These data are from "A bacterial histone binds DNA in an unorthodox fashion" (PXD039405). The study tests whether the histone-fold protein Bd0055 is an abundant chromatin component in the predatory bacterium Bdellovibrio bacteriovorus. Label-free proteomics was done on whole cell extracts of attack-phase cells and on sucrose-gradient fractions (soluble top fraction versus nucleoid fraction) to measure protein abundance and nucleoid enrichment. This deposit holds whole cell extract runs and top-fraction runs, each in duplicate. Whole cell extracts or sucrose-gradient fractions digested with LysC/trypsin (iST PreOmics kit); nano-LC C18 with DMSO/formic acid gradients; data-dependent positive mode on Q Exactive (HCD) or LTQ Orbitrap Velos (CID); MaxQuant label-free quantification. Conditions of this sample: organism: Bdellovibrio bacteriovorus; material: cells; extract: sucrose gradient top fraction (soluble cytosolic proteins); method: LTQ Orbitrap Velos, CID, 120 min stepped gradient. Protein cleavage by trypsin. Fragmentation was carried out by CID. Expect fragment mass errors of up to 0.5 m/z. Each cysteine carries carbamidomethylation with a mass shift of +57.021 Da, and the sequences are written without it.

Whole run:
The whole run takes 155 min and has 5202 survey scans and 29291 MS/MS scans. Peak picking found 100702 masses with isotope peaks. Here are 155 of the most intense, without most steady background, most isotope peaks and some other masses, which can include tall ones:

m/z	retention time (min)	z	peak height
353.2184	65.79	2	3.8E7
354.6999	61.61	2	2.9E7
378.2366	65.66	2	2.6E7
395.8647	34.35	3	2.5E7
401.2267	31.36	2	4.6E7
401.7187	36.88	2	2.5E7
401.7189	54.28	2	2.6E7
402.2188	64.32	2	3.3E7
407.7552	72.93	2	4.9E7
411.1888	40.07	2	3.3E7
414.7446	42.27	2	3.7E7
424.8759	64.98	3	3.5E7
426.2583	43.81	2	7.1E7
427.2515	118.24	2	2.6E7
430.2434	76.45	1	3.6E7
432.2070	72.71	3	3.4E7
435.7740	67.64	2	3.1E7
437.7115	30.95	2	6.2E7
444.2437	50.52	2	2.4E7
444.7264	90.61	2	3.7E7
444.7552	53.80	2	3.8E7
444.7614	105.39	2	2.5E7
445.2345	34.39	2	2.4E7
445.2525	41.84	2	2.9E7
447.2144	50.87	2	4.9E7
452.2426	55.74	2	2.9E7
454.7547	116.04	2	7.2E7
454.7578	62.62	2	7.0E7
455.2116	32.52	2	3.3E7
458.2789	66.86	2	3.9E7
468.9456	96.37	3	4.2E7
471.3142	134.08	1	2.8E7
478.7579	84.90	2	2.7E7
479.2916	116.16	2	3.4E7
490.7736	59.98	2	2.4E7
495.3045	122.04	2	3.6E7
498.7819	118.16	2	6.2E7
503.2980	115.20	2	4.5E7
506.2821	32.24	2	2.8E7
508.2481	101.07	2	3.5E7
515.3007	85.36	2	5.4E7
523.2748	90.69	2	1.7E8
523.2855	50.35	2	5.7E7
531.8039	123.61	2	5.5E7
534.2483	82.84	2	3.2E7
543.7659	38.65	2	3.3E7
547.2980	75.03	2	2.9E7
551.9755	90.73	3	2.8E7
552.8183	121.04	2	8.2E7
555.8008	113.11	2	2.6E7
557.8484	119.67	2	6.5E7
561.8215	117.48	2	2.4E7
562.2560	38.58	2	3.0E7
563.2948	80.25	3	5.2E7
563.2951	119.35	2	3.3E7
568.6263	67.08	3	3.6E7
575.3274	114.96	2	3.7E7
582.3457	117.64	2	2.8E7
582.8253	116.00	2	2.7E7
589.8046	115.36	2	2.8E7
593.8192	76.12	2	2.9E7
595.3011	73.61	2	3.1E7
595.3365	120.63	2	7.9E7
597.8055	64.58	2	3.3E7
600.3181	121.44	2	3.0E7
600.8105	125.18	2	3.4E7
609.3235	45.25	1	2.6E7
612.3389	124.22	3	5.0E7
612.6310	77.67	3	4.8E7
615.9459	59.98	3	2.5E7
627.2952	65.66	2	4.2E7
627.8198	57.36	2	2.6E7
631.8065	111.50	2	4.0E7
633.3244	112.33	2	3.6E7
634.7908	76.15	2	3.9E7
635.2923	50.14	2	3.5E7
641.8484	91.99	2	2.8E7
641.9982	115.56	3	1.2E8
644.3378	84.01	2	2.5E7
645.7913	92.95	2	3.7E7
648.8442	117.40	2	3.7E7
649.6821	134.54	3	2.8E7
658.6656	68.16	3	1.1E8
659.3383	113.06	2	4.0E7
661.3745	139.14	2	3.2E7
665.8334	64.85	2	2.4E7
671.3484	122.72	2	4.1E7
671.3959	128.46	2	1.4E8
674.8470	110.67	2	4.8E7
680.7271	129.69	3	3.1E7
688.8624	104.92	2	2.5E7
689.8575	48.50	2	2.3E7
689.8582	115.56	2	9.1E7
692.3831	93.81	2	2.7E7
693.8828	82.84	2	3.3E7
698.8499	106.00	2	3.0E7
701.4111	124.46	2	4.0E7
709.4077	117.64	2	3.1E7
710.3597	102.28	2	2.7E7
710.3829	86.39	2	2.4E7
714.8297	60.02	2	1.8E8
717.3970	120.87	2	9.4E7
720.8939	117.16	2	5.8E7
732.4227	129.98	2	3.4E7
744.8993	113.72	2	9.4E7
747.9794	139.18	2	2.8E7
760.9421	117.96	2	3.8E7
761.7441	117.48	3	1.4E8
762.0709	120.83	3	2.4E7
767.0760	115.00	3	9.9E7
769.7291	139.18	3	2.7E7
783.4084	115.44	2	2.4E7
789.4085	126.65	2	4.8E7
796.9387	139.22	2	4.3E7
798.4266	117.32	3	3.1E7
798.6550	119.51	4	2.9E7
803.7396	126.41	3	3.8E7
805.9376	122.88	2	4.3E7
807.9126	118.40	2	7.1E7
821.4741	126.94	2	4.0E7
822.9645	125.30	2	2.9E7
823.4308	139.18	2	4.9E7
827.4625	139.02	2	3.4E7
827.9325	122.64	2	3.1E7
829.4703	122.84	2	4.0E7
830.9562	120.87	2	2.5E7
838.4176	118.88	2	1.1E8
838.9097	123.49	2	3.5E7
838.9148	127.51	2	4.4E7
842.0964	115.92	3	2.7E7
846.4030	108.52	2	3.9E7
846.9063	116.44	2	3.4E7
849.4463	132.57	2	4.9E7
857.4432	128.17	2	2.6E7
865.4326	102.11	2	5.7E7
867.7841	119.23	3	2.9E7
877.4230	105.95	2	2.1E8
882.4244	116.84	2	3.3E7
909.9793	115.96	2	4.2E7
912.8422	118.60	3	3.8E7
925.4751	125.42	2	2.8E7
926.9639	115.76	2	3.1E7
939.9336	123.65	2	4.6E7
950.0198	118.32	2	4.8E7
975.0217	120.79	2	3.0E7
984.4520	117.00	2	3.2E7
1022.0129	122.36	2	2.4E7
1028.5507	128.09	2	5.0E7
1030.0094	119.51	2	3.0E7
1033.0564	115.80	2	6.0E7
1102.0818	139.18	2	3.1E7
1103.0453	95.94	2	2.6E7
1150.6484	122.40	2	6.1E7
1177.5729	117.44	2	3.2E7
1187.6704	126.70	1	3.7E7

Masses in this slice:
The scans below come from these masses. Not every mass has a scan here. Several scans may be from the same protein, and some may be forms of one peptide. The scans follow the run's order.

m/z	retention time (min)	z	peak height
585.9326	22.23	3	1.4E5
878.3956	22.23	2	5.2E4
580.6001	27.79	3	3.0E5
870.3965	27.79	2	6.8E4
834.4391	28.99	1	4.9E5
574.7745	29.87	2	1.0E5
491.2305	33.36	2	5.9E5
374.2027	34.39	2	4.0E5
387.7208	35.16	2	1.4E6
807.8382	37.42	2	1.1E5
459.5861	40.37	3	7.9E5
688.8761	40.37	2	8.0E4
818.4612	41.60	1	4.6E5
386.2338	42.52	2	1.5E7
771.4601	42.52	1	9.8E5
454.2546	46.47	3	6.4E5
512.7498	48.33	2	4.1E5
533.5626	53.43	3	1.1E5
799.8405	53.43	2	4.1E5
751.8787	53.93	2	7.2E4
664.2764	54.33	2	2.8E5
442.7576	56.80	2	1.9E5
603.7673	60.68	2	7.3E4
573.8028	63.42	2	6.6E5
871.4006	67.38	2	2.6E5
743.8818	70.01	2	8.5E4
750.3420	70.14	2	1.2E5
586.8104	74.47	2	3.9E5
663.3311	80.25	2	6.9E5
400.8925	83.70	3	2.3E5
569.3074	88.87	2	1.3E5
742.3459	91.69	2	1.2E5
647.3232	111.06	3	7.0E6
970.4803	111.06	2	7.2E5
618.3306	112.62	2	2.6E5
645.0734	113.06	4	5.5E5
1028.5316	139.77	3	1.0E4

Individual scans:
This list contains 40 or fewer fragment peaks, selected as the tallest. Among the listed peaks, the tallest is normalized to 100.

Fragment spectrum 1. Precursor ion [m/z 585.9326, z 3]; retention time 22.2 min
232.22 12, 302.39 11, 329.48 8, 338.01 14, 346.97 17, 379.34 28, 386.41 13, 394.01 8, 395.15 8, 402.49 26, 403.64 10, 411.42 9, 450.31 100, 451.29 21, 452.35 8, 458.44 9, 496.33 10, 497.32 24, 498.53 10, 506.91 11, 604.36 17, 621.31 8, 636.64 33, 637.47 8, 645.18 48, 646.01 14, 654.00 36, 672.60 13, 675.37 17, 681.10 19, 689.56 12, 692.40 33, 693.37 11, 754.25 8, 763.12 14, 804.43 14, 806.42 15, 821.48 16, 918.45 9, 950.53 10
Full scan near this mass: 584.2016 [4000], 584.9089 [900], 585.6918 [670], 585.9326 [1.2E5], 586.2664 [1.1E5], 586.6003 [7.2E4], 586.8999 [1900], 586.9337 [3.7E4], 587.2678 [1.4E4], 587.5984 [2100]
Interpreted peaks: y2 +GR 232.22 | y3 +M(ox) 379.34 | y4 +A 450.31 | y7 +NNQ 806.42 | b5 621.31 | b7 +AE 821.48 | b7++ 411.42 | b8 +E 950.53 | b11++ +NNQ 654.00 | b12++ +A 689.56 | b13++ +M(ox) 763.12 | y8-NH3 918.45 | b5-NH3 604.36 | b7-H2O++ 402.49 | b6++ or y6++ 346.97 | b6-NH3 or y6-NH3 675.37 | y6 or b6 692.40 | y4 isotope 451.29
Proposed peptide: QVHQQAEENNQAM(ox)GR
Probability correct: 99%
Protein: Uncharacterized protein (Bd1473, Q6MMZ6)

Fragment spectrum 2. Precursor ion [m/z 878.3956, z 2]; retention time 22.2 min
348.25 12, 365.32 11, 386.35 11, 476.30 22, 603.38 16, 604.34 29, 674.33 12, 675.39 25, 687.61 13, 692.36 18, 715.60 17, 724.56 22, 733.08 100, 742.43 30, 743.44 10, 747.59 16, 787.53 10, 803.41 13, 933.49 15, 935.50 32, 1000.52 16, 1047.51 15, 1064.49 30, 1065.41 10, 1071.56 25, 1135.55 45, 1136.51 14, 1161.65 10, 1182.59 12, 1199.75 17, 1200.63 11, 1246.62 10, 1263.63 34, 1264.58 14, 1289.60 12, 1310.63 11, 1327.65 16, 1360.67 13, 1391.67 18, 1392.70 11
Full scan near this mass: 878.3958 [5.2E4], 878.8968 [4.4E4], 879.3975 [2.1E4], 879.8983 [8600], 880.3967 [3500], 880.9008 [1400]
Interpreted peaks: y8 935.50 | y9 +E 1064.49 | y10 +A 1135.55 | y11 +Q 1263.63 | y12 +Q 1391.67 | b3 +QVH 365.32 | y11-NH3 1246.62 | b3-NH3 348.25 | b4-NH3 476.30 | b5-H2O 603.38 | b5-NH3 604.34 | b6-NH3 675.39 | b7-H2O 803.41 | b8-NH3 933.49 | b11-NH3 1289.60 | b12-NH3 1360.67 | y6-H2O or b6-H2O 674.33 | y6 or b6 692.36 | b9-NH3 or y9-NH3 1047.51 | y9 isotope 1065.41 | y10 isotope 1136.51 | y11 isotope 1264.58 | y12 isotope 1392.70
Proposed peptide: QVHQQAEENNQAM(ox)GR
Probability correct: 90%
Protein: Uncharacterized protein (Bd1473, Q6MMZ6)

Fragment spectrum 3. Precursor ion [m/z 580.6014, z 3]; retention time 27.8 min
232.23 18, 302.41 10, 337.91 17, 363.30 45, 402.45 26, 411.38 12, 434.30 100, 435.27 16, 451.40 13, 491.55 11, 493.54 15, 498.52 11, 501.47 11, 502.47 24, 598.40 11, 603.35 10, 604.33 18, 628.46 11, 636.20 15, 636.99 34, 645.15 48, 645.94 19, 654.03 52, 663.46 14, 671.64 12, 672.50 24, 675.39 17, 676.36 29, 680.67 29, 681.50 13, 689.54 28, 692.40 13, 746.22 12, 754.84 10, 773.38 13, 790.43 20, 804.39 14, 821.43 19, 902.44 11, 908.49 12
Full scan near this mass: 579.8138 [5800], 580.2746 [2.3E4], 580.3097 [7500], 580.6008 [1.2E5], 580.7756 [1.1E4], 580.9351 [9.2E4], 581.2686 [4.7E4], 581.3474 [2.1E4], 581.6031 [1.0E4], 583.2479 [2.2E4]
Against scan 1, this peptide measures about 15.99 Da lighter. The peaks in common include scan 1's b7, b7++, b11++, b12++ and y2. Shifted by that mass, divided by the ion's charge: scan 1's b13++ to 754.84, y3 to 363.30, y4 to 434.30, y7 to 790.43.
Interpreted peaks: y2 +GR 232.23 | y3 +M 363.30 | y4 +A 434.30 | y6 +NQ 676.36 | y7 +N 790.43 | b6 692.40 | b7 +E 821.43 | b7++ 411.38 | b11++ 654.03 | b12++ +A 689.54 | b13++ +M 754.84 | y7-NH3 773.38 | y8-NH3 902.44 | y8-H2O++ 451.40 | b5-H2O 603.35 | b5-NH3 604.33 | b6-NH3 675.39 | b7-H2O++ 402.45 | b11-H2O++ 645.15 | y4 isotope 435.27
Proposed peptide: QVHQQAEENNQAMGR
Probability correct: 99%
Protein: Uncharacterized protein (Bd1473, Q6MMZ6)

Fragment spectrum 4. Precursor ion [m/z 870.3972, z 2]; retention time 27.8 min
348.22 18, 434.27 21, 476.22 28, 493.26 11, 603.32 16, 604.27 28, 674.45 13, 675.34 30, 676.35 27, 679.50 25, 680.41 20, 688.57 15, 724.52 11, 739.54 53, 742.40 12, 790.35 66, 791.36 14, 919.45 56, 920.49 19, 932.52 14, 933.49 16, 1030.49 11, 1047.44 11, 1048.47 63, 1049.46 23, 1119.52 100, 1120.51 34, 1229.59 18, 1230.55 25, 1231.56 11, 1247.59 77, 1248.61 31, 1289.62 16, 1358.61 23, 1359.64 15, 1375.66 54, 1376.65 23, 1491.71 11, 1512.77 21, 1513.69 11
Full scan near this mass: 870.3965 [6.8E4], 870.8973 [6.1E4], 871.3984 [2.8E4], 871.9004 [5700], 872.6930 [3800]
The same neutral mass as scan 3, in a different charge state and at about the same time. Shared peaks include scan 3's y4, y6 and y7.
Interpreted peaks: y4 434.27 | y6 +NQ 676.35 | y7 +N 790.35 | y8 +E 919.45 | y9 +E 1048.47 | y10 +A 1119.52 | y11 +Q 1247.59 | y12 +Q 1375.66 | y12++ 688.57 | y13 +H 1512.77 | b4 493.26 | y9-H2O 1030.49 | y11-H2O 1229.59 | y11-NH3 1230.55 | y12-NH3 1358.61 | y12-H2O++ 679.50 | b3-NH3 348.22 | b4-NH3 476.22 | b5-H2O 603.32 | b5-NH3 604.27 | b6-H2O 674.45 | b6-NH3 675.34 | b8-H2O 932.52 | b8-NH3 933.49 | b9-NH3 1047.44 | b11-NH3 1289.62 | b13-NH3 1491.71 | y7 isotope 791.36 | y8 isotope 920.49 | y9 isotope 1049.46 | y10 isotope 1120.51 | y11-NH3 isotope 1231.56 | y11 isotope 1248.61 | y12 isotope 1376.65 | y13 isotope 1513.69
Proposed peptide: QVHQQAEENNQAMGR
Probability correct: 99%
Protein: Uncharacterized protein (Bd1473, Q6MMZ6)

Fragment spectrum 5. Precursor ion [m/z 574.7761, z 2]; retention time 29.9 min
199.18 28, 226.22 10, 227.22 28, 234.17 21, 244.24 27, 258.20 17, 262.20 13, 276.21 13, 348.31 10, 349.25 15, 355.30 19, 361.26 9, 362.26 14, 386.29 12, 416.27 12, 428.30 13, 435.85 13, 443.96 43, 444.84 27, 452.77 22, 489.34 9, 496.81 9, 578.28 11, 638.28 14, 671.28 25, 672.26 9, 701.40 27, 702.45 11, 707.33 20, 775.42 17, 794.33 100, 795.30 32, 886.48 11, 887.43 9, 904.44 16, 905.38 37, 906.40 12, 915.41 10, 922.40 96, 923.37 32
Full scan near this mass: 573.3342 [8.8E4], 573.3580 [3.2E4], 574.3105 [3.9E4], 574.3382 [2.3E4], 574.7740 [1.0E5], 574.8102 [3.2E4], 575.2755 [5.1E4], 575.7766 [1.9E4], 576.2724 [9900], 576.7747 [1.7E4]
Interpreted peaks: y2 +SK 234.17 | y3 +D 349.25 | y5 +ND 578.28 | y6 +E 707.33 | y7 +S 794.33 | y8 +Q 922.40 | b2 +LI 227.22 | b3 +Q 355.30 | b8 915.41 | y8-H2O 904.44 | y8-NH3 905.38 | a2 199.18 | y7 isotope 795.30 | y8-NH3 isotope 906.40 | y8 isotope 923.37
Proposed peptide: LIQSENDDSK
Probability correct: 99%
Protein: Putative aminopeptidase (Bd0755, Q6MPT6)

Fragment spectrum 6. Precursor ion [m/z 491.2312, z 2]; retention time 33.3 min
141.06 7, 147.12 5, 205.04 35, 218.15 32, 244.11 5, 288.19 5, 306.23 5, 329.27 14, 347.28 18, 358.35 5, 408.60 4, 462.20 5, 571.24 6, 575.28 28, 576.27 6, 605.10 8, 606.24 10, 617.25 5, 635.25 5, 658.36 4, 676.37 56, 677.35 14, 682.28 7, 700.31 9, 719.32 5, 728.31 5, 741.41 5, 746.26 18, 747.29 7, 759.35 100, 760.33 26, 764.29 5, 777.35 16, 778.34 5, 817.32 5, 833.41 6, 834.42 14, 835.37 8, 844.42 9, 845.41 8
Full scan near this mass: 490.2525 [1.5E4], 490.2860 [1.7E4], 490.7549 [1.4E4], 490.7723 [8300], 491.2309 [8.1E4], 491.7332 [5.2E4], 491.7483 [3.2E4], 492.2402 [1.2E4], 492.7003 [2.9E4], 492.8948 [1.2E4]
Interpreted peaks: y1 +K 147.12 | y2 +A 218.15 | y3 +E 347.28 | y4 +D 462.20 | y5 +L 575.28 | y6 +T 676.37 | y7 +T 777.35 | y8 +G 834.42 | b2 +M(ox)G 205.04 | b3 +T 306.23 | b6 +TLD 635.25 | b7 +E 764.29 | b8 +A 835.37 | y3-H2O 329.27 | y6-H2O 658.36 | y7-H2O 759.35 | b6-H2O 617.25 | b7-H2O 746.26 | y5 isotope 576.27 | y6 isotope 677.35 | y7 isotope 778.34
Proposed peptide: M(ox)GTTLDEAK
Probability correct: 99%
Protein: Inosine-5'-monophosphate dehydrogenase (guaB, Q6MLD1)

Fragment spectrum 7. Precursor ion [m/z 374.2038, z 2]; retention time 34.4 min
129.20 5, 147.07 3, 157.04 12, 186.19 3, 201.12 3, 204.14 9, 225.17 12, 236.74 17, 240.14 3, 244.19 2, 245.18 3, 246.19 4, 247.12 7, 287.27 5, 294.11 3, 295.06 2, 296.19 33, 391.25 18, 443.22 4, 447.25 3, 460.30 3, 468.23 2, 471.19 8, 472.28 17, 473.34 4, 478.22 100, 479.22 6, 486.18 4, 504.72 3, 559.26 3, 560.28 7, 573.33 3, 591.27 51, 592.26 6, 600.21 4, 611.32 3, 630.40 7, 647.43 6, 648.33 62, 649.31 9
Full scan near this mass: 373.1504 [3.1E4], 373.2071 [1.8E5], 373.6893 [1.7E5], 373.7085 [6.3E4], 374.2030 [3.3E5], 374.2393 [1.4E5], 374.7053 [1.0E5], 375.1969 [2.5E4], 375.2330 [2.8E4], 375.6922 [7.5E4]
Interpreted peaks: y3 +ESR 391.25 | y4 +S 478.22 | y5 +L 591.27 | y5++ 296.19 | y6 +G 648.33 | b2 +VG 157.04 | b5 +LSE 486.18 | y2-H2O 244.19 | y2-NH3 245.18 | y6-H2O 630.40 | b5-H2O 468.23 | y4 isotope 479.22 | y5 isotope 592.26 | y6 isotope 649.31
Proposed peptide: VGLSESR
Probability correct: 99%
Protein: HTH cro/C1-type domain-containing protein (Bd1885, Q6MLW8)

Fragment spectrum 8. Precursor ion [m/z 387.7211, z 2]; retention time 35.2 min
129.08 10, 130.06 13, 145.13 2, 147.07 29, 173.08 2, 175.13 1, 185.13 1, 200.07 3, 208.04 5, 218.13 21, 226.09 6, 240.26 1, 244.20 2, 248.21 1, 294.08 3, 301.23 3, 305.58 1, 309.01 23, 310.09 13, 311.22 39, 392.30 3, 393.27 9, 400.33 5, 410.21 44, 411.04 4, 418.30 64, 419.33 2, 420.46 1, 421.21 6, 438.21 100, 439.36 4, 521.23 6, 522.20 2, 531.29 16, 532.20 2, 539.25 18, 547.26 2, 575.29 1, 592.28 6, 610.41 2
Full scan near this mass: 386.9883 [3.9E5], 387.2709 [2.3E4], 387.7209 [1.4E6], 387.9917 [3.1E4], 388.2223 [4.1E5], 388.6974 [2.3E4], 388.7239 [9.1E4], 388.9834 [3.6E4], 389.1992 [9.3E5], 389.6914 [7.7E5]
Interpreted peaks: y1 +K 147.07 | y2 +A 218.13 | y4 +VT 418.30 | y5 +L 531.29 | y1-H2O 129.08 | y1-NH3 130.06 | y2-H2O 200.07 | y3-H2O 301.23 | y4-H2O 400.33 | b2-H2O 226.09 | b4-H2O 438.21 | b5-H2O 539.25 | y4 isotope 419.33 | b4-H2O isotope 439.36 | y5 isotope 532.20
Proposed peptide: ENLVTAK
Probability correct: 75%
Runners-up: another sequence or form 25%
Protein: Inosine-5'-monophosphate dehydrogenase (guaB, Q6MLD1), if the peptide is right

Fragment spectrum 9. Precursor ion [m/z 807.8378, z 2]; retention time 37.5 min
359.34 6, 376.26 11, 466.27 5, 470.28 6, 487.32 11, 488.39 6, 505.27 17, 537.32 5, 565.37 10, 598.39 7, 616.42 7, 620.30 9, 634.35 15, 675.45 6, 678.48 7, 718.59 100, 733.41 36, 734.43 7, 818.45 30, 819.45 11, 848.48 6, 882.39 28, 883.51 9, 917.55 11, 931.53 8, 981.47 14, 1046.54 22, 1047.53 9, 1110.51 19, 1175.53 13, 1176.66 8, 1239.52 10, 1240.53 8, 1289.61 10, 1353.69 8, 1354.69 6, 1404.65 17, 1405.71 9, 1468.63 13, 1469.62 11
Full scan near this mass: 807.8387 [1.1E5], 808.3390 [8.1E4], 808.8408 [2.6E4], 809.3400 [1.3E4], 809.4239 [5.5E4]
Interpreted peaks: y3 +NDK 376.26 | y4 +E 505.27 | y5 +E 634.35 | y6 +V 733.41 | y7 +D 848.48 | b5 620.30 | b7 +M(ox)D 882.39 | b8 +V 981.47 | b9 +E 1110.51 | b10 +E 1239.52 | b11 +N 1353.69 | b12 +D 1468.63 | y3-NH3 359.34 | y4-H2O 487.32 | y5-H2O 616.42 | y6 isotope 734.43 | b7 isotope 883.51 | b10 isotope 1240.53 | b11 isotope 1354.69 | b12 isotope 1469.62
Proposed peptide: DRYGQM(ox)DVEENDK
Probability correct: 99%
Protein: Inosine-5'-monophosphate dehydrogenase (guaB, Q6MLD1)

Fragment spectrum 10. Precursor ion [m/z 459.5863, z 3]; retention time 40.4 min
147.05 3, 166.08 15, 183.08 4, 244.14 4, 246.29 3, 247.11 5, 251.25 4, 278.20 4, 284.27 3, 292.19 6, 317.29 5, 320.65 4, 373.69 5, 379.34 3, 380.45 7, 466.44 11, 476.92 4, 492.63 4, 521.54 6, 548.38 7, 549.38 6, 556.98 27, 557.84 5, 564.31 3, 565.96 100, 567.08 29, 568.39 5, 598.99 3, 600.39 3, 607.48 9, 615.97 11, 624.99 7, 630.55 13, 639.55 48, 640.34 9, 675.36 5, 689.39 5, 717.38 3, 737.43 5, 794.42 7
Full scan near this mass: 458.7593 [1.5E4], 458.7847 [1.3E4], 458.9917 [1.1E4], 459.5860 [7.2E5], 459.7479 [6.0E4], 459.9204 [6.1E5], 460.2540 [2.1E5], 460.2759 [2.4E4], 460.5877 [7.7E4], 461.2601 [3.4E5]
Interpreted peaks: y1 +K 147.05 | y7 737.43 | y8 +G 794.42 | y9++ +H 466.44 | y11++ +AQ 565.96 | y12++ +M(ox) 639.55 | b2 +VM(ox) 247.11 | b5++ +AQH 292.19 | b6++ +G 320.65 | b12++ 615.97
Proposed peptide: VM(ox)AQHGGLGIIHK
Probability correct: 99%
Protein: Inosine-5'-monophosphate dehydrogenase (guaB, Q6MLD1)

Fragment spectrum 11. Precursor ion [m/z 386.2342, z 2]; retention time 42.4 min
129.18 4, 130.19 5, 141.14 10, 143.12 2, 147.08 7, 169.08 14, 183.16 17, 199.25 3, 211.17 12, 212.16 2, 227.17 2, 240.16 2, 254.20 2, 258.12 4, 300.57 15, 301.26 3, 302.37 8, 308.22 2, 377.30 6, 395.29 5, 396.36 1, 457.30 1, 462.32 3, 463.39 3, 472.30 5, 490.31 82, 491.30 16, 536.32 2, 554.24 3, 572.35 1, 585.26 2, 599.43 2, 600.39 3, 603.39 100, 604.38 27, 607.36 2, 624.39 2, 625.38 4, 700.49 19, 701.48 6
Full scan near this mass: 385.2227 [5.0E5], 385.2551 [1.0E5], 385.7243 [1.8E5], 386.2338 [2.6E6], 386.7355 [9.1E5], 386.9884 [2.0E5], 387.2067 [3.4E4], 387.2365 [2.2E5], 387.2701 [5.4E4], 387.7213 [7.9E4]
Interpreted peaks: y1 +K 147.08 | y4 +ITE 490.31 | y5 +L 603.39 | y5++ 302.37 | y6 +P 700.49 | b2 +AP 169.08 | b4 +LI 395.29 | b6 +TE 625.38 | y1-H2O 129.18 | y1-NH3 130.19 | y2-H2O 258.12 | y4-H2O 472.30 | b6-H2O 607.36 | a2 141.14 | a3 254.20 | b4 isotope 396.36 | y4 isotope 491.30 | y5 isotope 604.38 | y6 isotope 701.48
Proposed peptide: APLITEK
Probability correct: 99%
Protein: Large ribosomal subunit protein uL23 (rplW, Q6MJ16)

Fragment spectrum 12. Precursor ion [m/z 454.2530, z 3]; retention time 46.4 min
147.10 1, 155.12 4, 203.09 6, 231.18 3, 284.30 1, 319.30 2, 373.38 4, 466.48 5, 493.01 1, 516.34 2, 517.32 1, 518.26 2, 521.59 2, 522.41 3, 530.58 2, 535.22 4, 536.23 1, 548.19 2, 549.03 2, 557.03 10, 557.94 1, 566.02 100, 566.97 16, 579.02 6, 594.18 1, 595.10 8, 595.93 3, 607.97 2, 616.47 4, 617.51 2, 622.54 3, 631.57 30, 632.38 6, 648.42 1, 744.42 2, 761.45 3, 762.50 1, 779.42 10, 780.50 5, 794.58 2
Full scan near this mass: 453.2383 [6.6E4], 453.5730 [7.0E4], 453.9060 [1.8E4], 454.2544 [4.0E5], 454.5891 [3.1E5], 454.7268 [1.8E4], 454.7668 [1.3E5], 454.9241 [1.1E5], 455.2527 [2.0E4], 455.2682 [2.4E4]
Interpreted peaks: y11++ 566.02 | y12++ +M 631.57 | y11-NH3++ or y11-H2O++ 557.03
Proposed peptide: VMAQHGGLGIIHK
Probability correct: 99%
Protein: Inosine-5'-monophosphate dehydrogenase (guaB, Q6MLD1)

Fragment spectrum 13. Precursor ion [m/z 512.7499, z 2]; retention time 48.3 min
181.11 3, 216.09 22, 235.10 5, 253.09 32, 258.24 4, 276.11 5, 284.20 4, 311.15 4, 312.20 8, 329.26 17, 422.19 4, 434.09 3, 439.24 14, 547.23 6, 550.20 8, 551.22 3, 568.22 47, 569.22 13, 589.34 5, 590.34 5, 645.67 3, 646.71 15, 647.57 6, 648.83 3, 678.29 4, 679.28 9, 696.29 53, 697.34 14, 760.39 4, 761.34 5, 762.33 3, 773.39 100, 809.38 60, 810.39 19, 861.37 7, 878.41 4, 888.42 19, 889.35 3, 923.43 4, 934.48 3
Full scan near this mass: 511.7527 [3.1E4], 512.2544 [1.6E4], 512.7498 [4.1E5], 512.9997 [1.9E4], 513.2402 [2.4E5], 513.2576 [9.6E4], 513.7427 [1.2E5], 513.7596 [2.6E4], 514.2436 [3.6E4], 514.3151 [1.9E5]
Interpreted peaks: y2 +EK 276.11 | y3 +Y 439.24 | y4 +E 568.22 | y5 +Q 696.29 | y6 +L 809.38 | y7 +N 923.43 | b2 +TN 216.09 | b3 +L 329.26 | b7 878.41 | y3-NH3 422.19 | y4-H2O 550.20 | y5-H2O 678.29 | y5-NH3 679.28 | b3-H2O 311.15 | b3-NH3 312.20 | b7-NH3 861.37 | y5 isotope 697.34 | y6 isotope 810.39
Proposed peptide: TNLQEYEK
Probability correct: 99%
Protein: Uncharacterized protein (Bd1473, Q6MMZ6)

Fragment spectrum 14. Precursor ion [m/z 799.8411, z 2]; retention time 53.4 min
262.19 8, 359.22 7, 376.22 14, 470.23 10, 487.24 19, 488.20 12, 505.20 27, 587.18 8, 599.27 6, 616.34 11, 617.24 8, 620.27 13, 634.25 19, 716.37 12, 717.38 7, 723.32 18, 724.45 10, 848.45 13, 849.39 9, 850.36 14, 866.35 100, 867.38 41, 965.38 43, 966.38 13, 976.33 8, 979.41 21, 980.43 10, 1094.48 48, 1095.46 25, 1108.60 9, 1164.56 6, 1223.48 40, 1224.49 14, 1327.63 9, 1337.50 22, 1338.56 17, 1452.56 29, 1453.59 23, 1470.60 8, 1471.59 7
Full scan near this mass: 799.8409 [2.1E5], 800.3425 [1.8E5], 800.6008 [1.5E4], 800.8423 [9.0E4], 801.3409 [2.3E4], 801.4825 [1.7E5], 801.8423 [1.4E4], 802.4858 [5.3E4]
Compared with scan 9, this peptide measures about 15.99 Da lighter. Shared peaks include that scan's b5, y3, y4, y5 and y7. Shifted by that mass: that scan's b7 to 866.35, b8 to 965.38, b9 to 1094.48, b10 to 1223.48, b11 to 1337.50.
Interpreted peaks: y2 +DK 262.19 | y3 +N 376.22 | y4 +E 505.20 | y5 +E 634.25 | y7 +DV 848.45 | y8 +M 979.41 | y10 +GQ 1164.56 | y11 +Y 1327.63 | b5 620.27 | b7 +MD 866.35 | b8 +V 965.38 | b9 +E 1094.48 | b10 +E 1223.48 | b11 +N 1337.50 | b12 +D 1452.56 | y3-NH3 359.22 | y4-H2O 487.24 | y5-H2O 616.34 | y6-NH3 716.37 | a6 723.32 | y6-NH3 isotope 717.38 | y7 isotope 849.39 | b7 isotope 867.38 | b8 isotope 966.38 | y8 isotope 980.43 | b9 isotope 1095.46 | b10 isotope 1224.49 | b11 isotope 1338.56 | b12 isotope 1453.59
Proposed peptide: DRYGQMDVEENDK
Probability correct: 99%
Protein: Inosine-5'-monophosphate dehydrogenase (guaB, Q6MLD1)

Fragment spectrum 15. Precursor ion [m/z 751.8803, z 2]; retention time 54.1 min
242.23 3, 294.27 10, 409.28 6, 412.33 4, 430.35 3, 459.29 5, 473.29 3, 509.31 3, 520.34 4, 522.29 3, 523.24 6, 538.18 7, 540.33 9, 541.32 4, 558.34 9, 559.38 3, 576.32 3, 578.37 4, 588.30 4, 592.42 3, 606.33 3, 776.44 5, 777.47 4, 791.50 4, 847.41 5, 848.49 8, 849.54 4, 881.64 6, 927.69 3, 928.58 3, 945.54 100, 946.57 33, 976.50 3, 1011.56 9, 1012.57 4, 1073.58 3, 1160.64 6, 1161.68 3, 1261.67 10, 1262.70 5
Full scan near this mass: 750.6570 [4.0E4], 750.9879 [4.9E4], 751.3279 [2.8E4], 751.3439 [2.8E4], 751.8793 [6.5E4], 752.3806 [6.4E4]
Interpreted peaks: y2 +M(ox)K 294.27 | y4 +NT 509.31 | y7 +PLE 848.49 | y8 +P 945.54 | y8++ 473.29 | y9 +Q 1073.58 | y10 +S 1160.64 | y11 +T 1261.67 | b2 +LQ 242.23 | b4 +TS 430.35 | b5 +Q 558.34 | b4-H2O 412.33 | b5-H2O 540.33 | b9-H2O 976.50 | b5 isotope 559.38 | y7 isotope 849.54 | y8 isotope 946.57 | y10 isotope 1161.68 | y11 isotope 1262.70
Proposed peptide: LQTSQPPLENTM(ox)K
Probability correct: 99%
Protein: Adenine deaminase (ade, Q6MJY0)

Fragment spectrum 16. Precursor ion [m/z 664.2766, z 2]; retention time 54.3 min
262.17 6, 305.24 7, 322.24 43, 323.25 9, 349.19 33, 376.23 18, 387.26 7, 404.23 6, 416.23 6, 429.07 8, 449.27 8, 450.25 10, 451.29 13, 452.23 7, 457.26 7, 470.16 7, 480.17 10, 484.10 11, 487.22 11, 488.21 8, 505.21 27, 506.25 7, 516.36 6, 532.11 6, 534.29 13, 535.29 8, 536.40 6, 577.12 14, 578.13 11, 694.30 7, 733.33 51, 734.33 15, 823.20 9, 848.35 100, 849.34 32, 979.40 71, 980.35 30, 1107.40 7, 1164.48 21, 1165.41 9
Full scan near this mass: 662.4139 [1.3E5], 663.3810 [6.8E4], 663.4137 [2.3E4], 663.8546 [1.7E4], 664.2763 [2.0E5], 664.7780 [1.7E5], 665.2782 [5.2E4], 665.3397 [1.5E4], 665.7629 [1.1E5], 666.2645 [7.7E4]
Relative to scan 14, this peptide measures about 271.13 Da lighter. Shared peaks include scan 14's y2, y3, y4, y7, y8 and y10. Shifted by that mass: scan 14's b5 to 349.19 (b3 here), b8 to 694.30 (b6 here), b9 to 823.20 (b7 here).
Interpreted peaks: y2 +DK 262.17 | y3 +N 376.23 | y4 +E 505.21 | y6 +VE 733.33 | y7 +D 848.35 | y8 +M 979.40 | y9 +Q 1107.40 | y10 +G 1164.48 | b3 +YGQ 349.19 | b4 +M 480.17 | b6 +DV 694.30 | b7 +E 823.20 | y4-H2O 487.22 | b5-H2O 577.12 | y4 isotope 506.25 | y6 isotope 734.33 | y7 isotope 849.34 | y8 isotope 980.35 | y10 isotope 1165.41
Proposed peptide: YGQMDVEENDK
Probability correct: 99%
Protein: Inosine-5'-monophosphate dehydrogenase (guaB, Q6MLD1)

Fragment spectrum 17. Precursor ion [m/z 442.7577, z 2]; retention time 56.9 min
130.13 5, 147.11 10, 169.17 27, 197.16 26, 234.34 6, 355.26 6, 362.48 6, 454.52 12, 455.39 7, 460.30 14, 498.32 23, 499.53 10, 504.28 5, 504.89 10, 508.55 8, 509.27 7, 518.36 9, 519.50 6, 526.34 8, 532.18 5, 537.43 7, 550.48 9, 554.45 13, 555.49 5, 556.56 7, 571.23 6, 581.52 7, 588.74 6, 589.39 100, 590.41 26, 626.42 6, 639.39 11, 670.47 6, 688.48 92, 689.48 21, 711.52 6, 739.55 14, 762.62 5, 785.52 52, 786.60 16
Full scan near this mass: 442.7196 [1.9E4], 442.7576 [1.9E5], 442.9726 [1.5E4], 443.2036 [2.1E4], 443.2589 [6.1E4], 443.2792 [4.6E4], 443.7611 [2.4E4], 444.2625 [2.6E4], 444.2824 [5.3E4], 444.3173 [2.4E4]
Interpreted peaks: y1 +K 147.11 | y4 +EAL 460.30 | y5 +E 589.39 | y6 +V 688.48 | y7 +P 785.52 | b2 +VP 197.16 | b5 +VEE 554.45 | y1-NH3 130.13 | y6-H2O 670.47 | a2 169.17 | a5 526.34 | b5 isotope 555.49 | y5 isotope 590.41 | y6 isotope 689.48 | y7 isotope 786.60
Proposed peptide: VPVEEALK
Probability correct: 99%
Protein: Putative aminopeptidase (Bd0755, Q6MPT6)

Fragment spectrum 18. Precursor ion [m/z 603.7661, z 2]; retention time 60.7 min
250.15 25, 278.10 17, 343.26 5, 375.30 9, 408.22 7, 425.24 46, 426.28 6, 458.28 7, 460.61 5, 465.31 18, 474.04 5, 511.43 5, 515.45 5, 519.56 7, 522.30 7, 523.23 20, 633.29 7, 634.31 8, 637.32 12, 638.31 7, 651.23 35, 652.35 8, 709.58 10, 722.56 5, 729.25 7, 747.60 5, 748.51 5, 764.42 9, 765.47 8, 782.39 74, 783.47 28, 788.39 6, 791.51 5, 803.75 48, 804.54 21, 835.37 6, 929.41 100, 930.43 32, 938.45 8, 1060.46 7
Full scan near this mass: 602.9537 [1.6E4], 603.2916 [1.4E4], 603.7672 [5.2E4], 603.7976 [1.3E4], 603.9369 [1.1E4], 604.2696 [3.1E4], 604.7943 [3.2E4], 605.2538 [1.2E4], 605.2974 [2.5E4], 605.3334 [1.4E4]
Interpreted peaks: y4 523.23 | y5 +Q 651.23 | y6 +M 782.39 | y7 +F 929.41 | y7++ 465.31 | b2 +NY 278.10 | b3 +F 425.24 | b8 1060.46 | y5-H2O 633.29 | y5-NH3 634.31 | y6-H2O 764.42 | b3-NH3 408.22 | a2 250.15 | b3 isotope 426.28 | y5 isotope 652.35 | y6 isotope 783.47 | y7 isotope 930.43
Proposed peptide: NYFMQM(ox)QTK
Probability correct: 99%
Protein: HTH cro/C1-type domain-containing protein (Bd1885, Q6MLW8)

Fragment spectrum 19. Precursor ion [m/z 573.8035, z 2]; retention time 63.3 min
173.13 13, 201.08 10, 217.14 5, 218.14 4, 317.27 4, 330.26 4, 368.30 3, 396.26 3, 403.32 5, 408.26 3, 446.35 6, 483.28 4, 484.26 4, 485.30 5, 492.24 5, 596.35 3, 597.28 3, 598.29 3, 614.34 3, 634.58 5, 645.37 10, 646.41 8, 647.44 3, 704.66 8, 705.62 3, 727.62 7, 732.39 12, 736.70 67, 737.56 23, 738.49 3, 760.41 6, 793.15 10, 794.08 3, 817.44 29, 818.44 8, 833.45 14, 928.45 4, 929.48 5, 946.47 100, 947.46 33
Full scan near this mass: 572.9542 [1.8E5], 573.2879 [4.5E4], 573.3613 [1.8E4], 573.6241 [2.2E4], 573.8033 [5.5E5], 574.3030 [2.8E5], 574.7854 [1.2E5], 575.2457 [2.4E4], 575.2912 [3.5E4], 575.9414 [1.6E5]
Interpreted peaks: y2 +AK 218.14 | y3 +V 317.27 | y4 +E 446.35 | y7 +NLS 760.41 | y8 +G 817.44 | y9 +E 946.47 | b2 +TV 201.08 | b3 +E 330.26 | b6 +GNL 614.34 | y9-H2O 928.45 | b5-H2O 483.28 | b5-NH3 484.26 | b6-H2O 596.35 | b6-NH3 597.28 | a2 173.13 | y8 isotope 818.44 | y9 isotope 947.46
Proposed peptide: TVEGNLSEVAK
Probability correct: 99%
Protein: Uncharacterized protein (Bd1473, Q6MMZ6)

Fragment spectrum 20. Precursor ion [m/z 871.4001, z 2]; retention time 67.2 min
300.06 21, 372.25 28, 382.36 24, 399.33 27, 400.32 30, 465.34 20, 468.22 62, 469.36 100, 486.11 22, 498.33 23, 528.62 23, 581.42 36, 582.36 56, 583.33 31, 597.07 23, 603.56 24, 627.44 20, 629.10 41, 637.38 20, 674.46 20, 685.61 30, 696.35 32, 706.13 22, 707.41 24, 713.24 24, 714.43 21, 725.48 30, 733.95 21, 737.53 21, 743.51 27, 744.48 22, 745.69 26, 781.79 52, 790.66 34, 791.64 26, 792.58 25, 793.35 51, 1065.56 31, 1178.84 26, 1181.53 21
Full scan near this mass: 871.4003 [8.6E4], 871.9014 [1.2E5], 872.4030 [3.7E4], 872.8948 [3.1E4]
Interpreted peaks: no ion series assigned
Proposed peptide: none found

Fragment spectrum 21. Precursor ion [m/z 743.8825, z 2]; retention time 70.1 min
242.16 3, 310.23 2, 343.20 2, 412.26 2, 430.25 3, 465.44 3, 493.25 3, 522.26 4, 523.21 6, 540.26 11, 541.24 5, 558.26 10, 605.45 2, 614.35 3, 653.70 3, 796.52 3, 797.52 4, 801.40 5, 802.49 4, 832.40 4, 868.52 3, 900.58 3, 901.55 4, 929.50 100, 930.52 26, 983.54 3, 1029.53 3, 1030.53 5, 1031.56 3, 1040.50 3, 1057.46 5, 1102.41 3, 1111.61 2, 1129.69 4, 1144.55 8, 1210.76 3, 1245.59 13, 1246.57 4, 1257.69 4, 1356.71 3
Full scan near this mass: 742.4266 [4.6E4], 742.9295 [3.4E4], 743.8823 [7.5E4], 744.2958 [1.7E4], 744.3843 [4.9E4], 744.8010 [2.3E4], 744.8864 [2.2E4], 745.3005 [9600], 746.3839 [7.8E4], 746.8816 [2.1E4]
Compared with scan 15, this peptide measures about 16.00 Da lighter. The peaks in common include scan 15's b2, b4 and b5. Moved by the same mass, divided by the ion's charge: that scan's y4 to 493.25, y7 to 832.40, y8 to 929.50, y8++ to 465.44, y9 to 1057.46.
Interpreted peaks: y4 493.25 | y7 +PLE 832.40 | y8 +P 929.50 | y8++ 465.44 | y9 +Q 1057.46 | y10 +S 1144.55 | y11 +T 1245.59 | b2 +LQ 242.16 | b3 +T 343.20 | b4 +S 430.25 | b5 +Q 558.26 | y9-NH3 1040.50 | y12-NH3 1356.71 | b4-H2O 412.26 | b5-H2O 540.26 | y8 isotope 930.52 | y11 isotope 1246.57
Proposed peptide: LQTSQPPLENTMK
Probability correct: 99%
Protein: Adenine deaminase (ade, Q6MJY0)

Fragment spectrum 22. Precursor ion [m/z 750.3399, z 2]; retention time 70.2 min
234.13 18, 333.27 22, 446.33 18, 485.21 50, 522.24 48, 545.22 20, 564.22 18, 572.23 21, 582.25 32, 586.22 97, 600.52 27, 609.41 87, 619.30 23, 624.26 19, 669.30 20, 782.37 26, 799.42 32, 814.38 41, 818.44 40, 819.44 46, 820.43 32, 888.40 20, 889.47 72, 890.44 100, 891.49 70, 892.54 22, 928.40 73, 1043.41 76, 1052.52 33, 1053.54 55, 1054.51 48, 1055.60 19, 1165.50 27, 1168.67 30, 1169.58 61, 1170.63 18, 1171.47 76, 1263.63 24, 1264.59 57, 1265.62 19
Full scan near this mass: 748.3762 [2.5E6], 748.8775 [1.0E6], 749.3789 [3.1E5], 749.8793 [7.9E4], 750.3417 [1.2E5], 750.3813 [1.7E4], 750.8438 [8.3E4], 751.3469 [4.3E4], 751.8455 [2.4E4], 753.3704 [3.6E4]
Interpreted peaks: y3 +YM(ox)R 485.21 | y4 +T 586.22 | y6 +LD 814.38 | y7 +N 928.40 | y8 +D 1043.41 | y8++ 522.24 | y9 +Q 1171.47 | b5 572.23 | b7 +NL 799.42 | b6-NH3 669.30 | b7-NH3 782.37
Proposed peptide: SLQQDNLDTYM(ox)R
Probability correct: 99%
Protein: Putative aminopeptidase (Bd0755, Q6MPT6)

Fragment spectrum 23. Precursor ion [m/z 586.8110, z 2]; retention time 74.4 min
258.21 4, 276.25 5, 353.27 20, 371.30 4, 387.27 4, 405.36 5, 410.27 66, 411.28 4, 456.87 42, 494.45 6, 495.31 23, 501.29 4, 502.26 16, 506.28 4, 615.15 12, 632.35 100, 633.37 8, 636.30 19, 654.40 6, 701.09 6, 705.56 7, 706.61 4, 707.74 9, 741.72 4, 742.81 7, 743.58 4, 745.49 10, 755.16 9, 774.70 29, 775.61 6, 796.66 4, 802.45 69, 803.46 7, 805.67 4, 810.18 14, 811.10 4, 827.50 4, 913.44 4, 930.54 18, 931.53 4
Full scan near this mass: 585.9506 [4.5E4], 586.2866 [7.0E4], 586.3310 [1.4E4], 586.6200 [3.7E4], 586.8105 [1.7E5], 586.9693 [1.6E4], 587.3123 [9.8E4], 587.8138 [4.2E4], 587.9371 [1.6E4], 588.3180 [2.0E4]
Interpreted peaks: y2 +EK 276.25 | y3 +E 405.36 | y5 +IN 632.35 | y6 +L 745.49 | y7 +G 802.45 | y8 +Q 930.54 | b3 +EIQ 371.30 | b6 +GLI 654.40 | y2-H2O 258.21 | y3-H2O 387.27 | y4-H2O 501.29 | y4-NH3 502.26 | y8-NH3 913.44 | y8-H2O++ 456.87 | b3-H2O 353.27 | b4-H2O 410.27 | b6-H2O 636.30 | y5 isotope 633.37 | y7 isotope 803.46 | y8 isotope 931.53
Proposed peptide: EIQGLINEEK
Probability correct: 99%
Protein: Uncharacterized protein (Bd1473, Q6MMZ6)

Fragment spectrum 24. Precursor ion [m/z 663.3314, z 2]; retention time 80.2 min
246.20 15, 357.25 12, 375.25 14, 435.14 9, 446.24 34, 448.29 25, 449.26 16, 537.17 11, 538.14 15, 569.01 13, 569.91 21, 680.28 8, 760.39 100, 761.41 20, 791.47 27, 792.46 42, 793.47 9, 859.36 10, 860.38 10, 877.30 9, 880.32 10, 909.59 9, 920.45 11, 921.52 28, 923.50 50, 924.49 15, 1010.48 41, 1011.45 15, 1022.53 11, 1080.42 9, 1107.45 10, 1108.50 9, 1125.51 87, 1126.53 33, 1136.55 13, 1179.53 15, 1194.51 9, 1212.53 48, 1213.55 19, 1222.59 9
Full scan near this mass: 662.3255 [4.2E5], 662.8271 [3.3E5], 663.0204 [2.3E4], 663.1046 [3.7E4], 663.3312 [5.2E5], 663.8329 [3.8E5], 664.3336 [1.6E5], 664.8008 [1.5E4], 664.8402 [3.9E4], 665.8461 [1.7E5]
Interpreted peaks: y2 +VK 246.20 | y3 +E 375.25 | y4 +A 446.24 | y7 +NSL 760.39 | y8 +Y 923.50 | y9 +S 1010.48 | y10 +D 1125.51 | y11 +S 1212.53 | b6 680.28 | b8 +SL 880.32 | b10 +AE 1080.42 | b11 +V 1179.53 | y3-H2O 357.25 | y11-H2O 1194.51 | a5 538.14 | y7 isotope 761.41 | y8 isotope 924.49 | y9 isotope 1011.45 | y10 isotope 1126.53 | y11 isotope 1213.55
Proposed peptide: ISDSYNSLAEVK
Probability correct: 99%
Protein: Uncharacterized protein (Bd1473, Q6MMZ6)

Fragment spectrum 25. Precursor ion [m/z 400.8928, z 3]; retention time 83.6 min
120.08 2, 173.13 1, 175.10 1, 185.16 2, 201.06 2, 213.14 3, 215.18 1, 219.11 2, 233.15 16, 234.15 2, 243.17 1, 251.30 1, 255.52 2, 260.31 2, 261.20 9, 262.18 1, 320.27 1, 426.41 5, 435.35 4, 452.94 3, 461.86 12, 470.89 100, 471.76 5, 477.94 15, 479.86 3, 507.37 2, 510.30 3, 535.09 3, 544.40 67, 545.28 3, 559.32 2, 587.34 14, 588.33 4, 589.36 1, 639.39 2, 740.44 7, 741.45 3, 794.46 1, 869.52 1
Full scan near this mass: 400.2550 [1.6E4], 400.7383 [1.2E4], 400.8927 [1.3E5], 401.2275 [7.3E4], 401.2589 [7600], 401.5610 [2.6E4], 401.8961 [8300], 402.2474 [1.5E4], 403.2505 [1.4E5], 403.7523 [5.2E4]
Interpreted peaks: y2 +LK 260.31 | y4 +LH 510.30 | y5 +E 639.39 | y6 +T 740.44 | y7 +E 869.52 | y7++ 435.35 | y8++ +A 470.89 | y9++ +F 544.40 | b2 +IF 261.20 | y7-H2O++ 426.41 | y8-H2O++ 461.86 | a2 233.15 | immonium F 120.08 | y6 isotope 741.45
Proposed peptide: IFAETELHLK
Probability correct: 99%
Protein: Putative aminopeptidase (Bd0755, Q6MPT6)

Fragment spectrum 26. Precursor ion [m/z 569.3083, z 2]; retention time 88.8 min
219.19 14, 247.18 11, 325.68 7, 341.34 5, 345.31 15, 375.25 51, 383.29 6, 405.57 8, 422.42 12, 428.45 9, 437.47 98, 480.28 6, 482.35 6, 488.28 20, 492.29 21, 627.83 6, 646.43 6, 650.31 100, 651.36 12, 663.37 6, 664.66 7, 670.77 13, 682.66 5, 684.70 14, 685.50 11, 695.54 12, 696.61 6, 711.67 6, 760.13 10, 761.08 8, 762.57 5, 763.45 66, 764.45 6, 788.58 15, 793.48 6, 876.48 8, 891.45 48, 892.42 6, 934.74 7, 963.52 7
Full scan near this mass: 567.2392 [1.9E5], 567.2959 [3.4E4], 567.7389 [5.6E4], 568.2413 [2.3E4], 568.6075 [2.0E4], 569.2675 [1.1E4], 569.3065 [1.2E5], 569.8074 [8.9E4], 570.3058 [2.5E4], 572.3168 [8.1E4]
Interpreted peaks: y3 +GLR 345.31 | y4 +M(ox) 492.29 | y6 +SA 650.31 | y6++ 325.68 | y7 +I 763.45 | y8 +Q 891.45 | b2 +FV 247.18 | b3 +Q 375.25 | b4 +I 488.28 | b6 +SA 646.43 | b7 +M(ox) 793.48 | b9 +GL 963.52 | y8-H2O++ 437.47 | a2 219.19 | y6 isotope 651.36 | y7 isotope 764.45 | y8 isotope 892.42
Proposed peptide: FVQISAM(ox)GLR
Probability correct: 99%
Protein: Inosine-5'-monophosphate dehydrogenase (guaB, Q6MLD1)

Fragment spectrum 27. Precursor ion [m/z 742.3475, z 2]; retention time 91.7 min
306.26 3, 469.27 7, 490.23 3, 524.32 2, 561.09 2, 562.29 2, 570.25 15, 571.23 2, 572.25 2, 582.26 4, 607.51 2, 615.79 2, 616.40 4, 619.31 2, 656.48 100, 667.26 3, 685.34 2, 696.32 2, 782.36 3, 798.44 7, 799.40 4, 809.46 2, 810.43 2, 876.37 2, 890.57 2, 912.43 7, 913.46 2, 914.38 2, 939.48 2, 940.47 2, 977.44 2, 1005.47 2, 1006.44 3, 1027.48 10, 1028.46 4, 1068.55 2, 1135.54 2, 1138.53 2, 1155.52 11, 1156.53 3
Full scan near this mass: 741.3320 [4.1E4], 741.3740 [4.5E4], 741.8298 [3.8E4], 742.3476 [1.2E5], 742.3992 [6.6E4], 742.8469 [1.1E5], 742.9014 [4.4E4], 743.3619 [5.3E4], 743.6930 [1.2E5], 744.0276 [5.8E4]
Relative to scan 22, the neutral mass is about 15.98 Da lighter. The peaks in common include that scan's b5 and b7. Moved by the same mass: scan 22's y3 to 469.27, y4 to 570.25, y6 to 798.44, y7 to 912.43, y8 to 1027.48.
Interpreted peaks: y2 +MR 306.26 | y3 +Y 469.27 | y4 +T 570.25 | y5 +D 685.34 | y6 +L 798.44 | y7 +N 912.43 | y8 +D 1027.48 | y9 +Q 1155.52 | b5 572.25 | b7 +NL 799.40 | b8 +D 914.38 | y5-H2O 667.26 | y9-NH3 1138.53 | b7-NH3 782.36 | y4 isotope 571.23 | y7 isotope 913.46 | y8 isotope 1028.46 | y9 isotope 1156.53
Proposed peptide: SLQQDNLDTYMR
Probability correct: 99%
Protein: Putative aminopeptidase (Bd0755, Q6MPT6)

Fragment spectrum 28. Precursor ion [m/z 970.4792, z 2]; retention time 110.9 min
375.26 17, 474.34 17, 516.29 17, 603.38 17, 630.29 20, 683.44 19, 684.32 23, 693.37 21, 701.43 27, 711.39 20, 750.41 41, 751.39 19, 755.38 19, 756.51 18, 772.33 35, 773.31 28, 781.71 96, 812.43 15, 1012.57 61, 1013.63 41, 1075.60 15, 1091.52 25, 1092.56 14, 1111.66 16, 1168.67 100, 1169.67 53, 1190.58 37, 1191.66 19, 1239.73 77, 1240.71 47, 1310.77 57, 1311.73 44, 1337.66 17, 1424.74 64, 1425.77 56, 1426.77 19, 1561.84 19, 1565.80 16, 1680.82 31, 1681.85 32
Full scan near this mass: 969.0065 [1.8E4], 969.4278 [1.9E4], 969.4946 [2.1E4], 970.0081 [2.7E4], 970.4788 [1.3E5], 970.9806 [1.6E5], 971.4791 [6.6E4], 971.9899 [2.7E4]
Interpreted peaks: y3 +DLK 375.26 | y4 +V 474.34 | y5 +E 603.38 | y6 +F 750.41 | y8 +YV 1012.57 | y9 +V 1111.66 | y10 +G 1168.67 | y11 +A 1239.73 | y12 +A 1310.77 | y13 +N 1424.74 | y14 +H 1561.84 | y14++ 781.71 | b4 516.29 | b5 +N 630.29 | b6 +A 701.43 | b7 +A 772.33 | b10 +GVY 1091.52 | b11 +V 1190.58 | b12 +F 1337.66 | b14 +EV 1565.80 | b15 +D 1680.82 | b6-H2O 683.44 | b6-NH3 684.32 | b7-NH3 755.38 | b8-NH3 812.43 | y6 isotope 751.39 | y8 isotope 1013.63 | b10 isotope 1092.56 | y10 isotope 1169.67 | b11 isotope 1191.66 | y11 isotope 1240.71 | y12 isotope 1311.73 | y13 isotope 1425.77 | b15 isotope 1681.85
Proposed peptide: NTYHNAAGVYVFEVDLK
Probability correct: 99%
Protein: Large ribosomal subunit protein uL23 (rplW, Q6MJ16)

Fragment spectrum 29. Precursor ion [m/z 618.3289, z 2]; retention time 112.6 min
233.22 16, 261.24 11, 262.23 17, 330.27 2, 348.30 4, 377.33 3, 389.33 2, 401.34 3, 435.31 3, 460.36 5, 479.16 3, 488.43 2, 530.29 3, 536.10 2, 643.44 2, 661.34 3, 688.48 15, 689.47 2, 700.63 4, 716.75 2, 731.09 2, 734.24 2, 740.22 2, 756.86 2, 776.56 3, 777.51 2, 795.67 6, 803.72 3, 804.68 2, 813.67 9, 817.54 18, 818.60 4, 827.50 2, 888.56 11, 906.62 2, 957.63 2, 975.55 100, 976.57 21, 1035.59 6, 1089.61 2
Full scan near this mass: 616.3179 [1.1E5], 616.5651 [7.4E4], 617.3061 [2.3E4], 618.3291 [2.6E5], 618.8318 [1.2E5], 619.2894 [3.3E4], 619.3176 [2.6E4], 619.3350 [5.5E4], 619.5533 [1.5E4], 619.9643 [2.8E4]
Interpreted peaks: y3 +LEK 389.33 | y4 +A 460.36 | y6 +LD 688.48 | y7 +E 817.54 | y8 +A 888.56 | y9 +S 975.55 | y9++ 488.43 | b2 +FI 261.24 | b3 +S 348.30 | b6 +AEL 661.34 | b7 +D 776.56 | b10 +ALE 1089.61 | y9-H2O 957.63 | b3-H2O 330.27 | b4-H2O 401.34 | b5-H2O 530.29 | b6-H2O 643.44 | a2 233.22 | y6 isotope 689.47 | y7 isotope 818.60 | y9 isotope 976.57
Proposed peptide: FISAELDALEK
Probability correct: 99%
Protein: Putative aminopeptidase (Bd0755, Q6MPT6)

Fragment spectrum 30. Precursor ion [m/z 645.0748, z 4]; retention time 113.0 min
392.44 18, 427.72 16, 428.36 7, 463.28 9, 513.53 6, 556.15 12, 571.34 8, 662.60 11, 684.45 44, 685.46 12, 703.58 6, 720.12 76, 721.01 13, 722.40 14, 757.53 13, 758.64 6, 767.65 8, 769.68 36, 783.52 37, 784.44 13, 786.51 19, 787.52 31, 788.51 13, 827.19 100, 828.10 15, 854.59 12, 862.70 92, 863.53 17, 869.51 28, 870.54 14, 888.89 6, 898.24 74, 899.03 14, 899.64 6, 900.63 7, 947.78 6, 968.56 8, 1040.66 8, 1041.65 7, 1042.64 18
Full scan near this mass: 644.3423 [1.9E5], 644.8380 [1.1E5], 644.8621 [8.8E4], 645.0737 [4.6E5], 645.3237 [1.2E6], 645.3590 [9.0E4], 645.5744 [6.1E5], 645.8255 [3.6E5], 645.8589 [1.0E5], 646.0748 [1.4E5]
Interpreted peaks: y4 428.36 | y12++ 662.60 | y13++ +D 720.12 | y14+++ +V 513.53 | y15++ +D 827.19 | y16++ +A 862.70 | y17++ +A 898.24 | y18++ +V 947.78 | b5 571.34 | b6 +L 684.45 | b7 +V 783.52 | b7++ 392.44 | b8 +A 854.59 | b8++ 427.72 | b9++ +A 463.28 | b10 +D 1040.66 | y17-H2O++ 888.89 | y14++ or y22+++ 769.68 | b6 isotope 685.46 | b7 isotope 784.44
Proposed peptide: DRVEALVAADVDVLCVDTAHGHSK
Probability correct: 90%
Protein: Inosine-5'-monophosphate dehydrogenase (guaB, Q6MLD1)

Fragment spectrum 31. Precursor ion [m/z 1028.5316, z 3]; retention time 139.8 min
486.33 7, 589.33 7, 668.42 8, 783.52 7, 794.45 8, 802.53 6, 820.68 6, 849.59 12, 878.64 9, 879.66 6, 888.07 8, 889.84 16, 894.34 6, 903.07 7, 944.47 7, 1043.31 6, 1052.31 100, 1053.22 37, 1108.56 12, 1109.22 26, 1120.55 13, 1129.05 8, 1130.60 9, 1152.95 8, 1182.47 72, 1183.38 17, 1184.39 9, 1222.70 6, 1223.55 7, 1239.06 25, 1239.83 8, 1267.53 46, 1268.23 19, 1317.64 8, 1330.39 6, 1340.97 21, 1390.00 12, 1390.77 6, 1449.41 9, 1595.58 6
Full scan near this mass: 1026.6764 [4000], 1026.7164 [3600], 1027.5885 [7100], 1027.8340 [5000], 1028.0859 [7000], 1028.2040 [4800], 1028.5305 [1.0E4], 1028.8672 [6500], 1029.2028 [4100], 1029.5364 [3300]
Interpreted peaks: no ion series assigned
Proposed peptide: no confident match

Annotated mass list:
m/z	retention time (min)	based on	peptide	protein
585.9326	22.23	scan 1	QVHQQAEENNQAM(ox)GR	Uncharacterized protein (Q6MMZ6)
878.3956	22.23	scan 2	QVHQQAEENNQAM(ox)GR	Uncharacterized protein (Q6MMZ6)
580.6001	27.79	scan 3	QVHQQAEENNQAMGR	Uncharacterized protein (Q6MMZ6)
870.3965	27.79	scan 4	QVHQQAEENNQAMGR	Uncharacterized protein (Q6MMZ6)
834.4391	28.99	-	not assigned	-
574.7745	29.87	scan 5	LIQSENDDSK	Putative aminopeptidase (Q6MPT6)
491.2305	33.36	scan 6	M(ox)GTTLDEAK	guaB
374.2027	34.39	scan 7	VGLSESR	HTH cro/C1-type domain-containing protein (Q6MLW8)
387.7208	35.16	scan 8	ENLVTAK (uncertain)	guaB, if the peptide is right
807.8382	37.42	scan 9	DRYGQM(ox)DVEENDK	guaB
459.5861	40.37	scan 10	VM(ox)AQHGGLGIIHK	guaB
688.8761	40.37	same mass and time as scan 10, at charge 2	VM(ox)AQHGGLGIIHK	guaB
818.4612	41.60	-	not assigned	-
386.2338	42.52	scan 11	APLITEK	rplW
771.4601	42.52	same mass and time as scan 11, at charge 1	APLITEK	rplW
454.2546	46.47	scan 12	VMAQHGGLGIIHK	guaB
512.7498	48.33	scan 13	TNLQEYEK	Uncharacterized protein (Q6MMZ6)
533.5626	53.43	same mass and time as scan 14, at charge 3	DRYGQMDVEENDK	guaB
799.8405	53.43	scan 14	DRYGQMDVEENDK	guaB
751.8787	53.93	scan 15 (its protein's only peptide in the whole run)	LQTSQPPLENTM(ox)K	ade (rests on one peptide)
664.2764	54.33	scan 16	YGQMDVEENDK	guaB
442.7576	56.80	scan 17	VPVEEALK	Putative aminopeptidase (Q6MPT6)
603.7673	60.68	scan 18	NYFMQM(ox)QTK	HTH cro/C1-type domain-containing protein (Q6MLW8)
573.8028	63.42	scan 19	TVEGNLSEVAK	Uncharacterized protein (Q6MMZ6)
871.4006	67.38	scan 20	not assigned	-
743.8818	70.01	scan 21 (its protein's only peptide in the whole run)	LQTSQPPLENTMK	ade (rests on one peptide)
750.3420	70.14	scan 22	SLQQDNLDTYM(ox)R	Putative aminopeptidase (Q6MPT6)
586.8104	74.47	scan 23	EIQGLINEEK	Uncharacterized protein (Q6MMZ6)
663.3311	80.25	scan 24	ISDSYNSLAEVK	Uncharacterized protein (Q6MMZ6)
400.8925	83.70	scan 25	IFAETELHLK	Putative aminopeptidase (Q6MPT6)
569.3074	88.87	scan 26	FVQISAM(ox)GLR	guaB
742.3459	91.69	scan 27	SLQQDNLDTYMR	Putative aminopeptidase (Q6MPT6)
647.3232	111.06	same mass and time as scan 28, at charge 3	NTYHNAAGVYVFEVDLK	rplW
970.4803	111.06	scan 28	NTYHNAAGVYVFEVDLK	rplW
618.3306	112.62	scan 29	FISAELDALEK	Putative aminopeptidase (Q6MPT6)
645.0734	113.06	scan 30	DRVEALVAADVDVLCVDTAHGHSK	guaB
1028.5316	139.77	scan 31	not assigned	-

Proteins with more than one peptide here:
- Scans 1, 2, 3, 4, 13, 19, 23 and 24: 5 peptides of Uncharacterized protein (Bd1473, Q6MMZ6). These scans cover residues 44-51, 55-65, 76-90, 97-106 and 206-217 of its 217 residues.
- Scans 5, 17, 22, 25, 27 and 29: 5 peptides of Putative aminopeptidase (Bd0755, Q6MPT6). These scans cover residues 39-46, 66-75, 133-144, 222-231 and 236-246 of its 349 residues.
- Scans 6, 9, 10, 12, 14, 16, 26 and 30: 6 peptides of Inosine-5'-monophosphate dehydrogenase (guaB, Q6MLD1). These scans cover residues 60-72, 162-170, 230-253, 398-410 and 458-467 of its 487 residues. Scan 8 may belong here too.
- Scans 7 and 18: 2 peptides of HTH cro/C1-type domain-containing protein (Bd1885, Q6MLW8). These scans cover residues 49-55 and 189-197 of its 267 residues.
- Scans 11 and 28: 2 peptides of Large ribosomal subunit protein uL23 (rplW, Q6MJ16). These scans cover residues 7-30 of its 92 residues.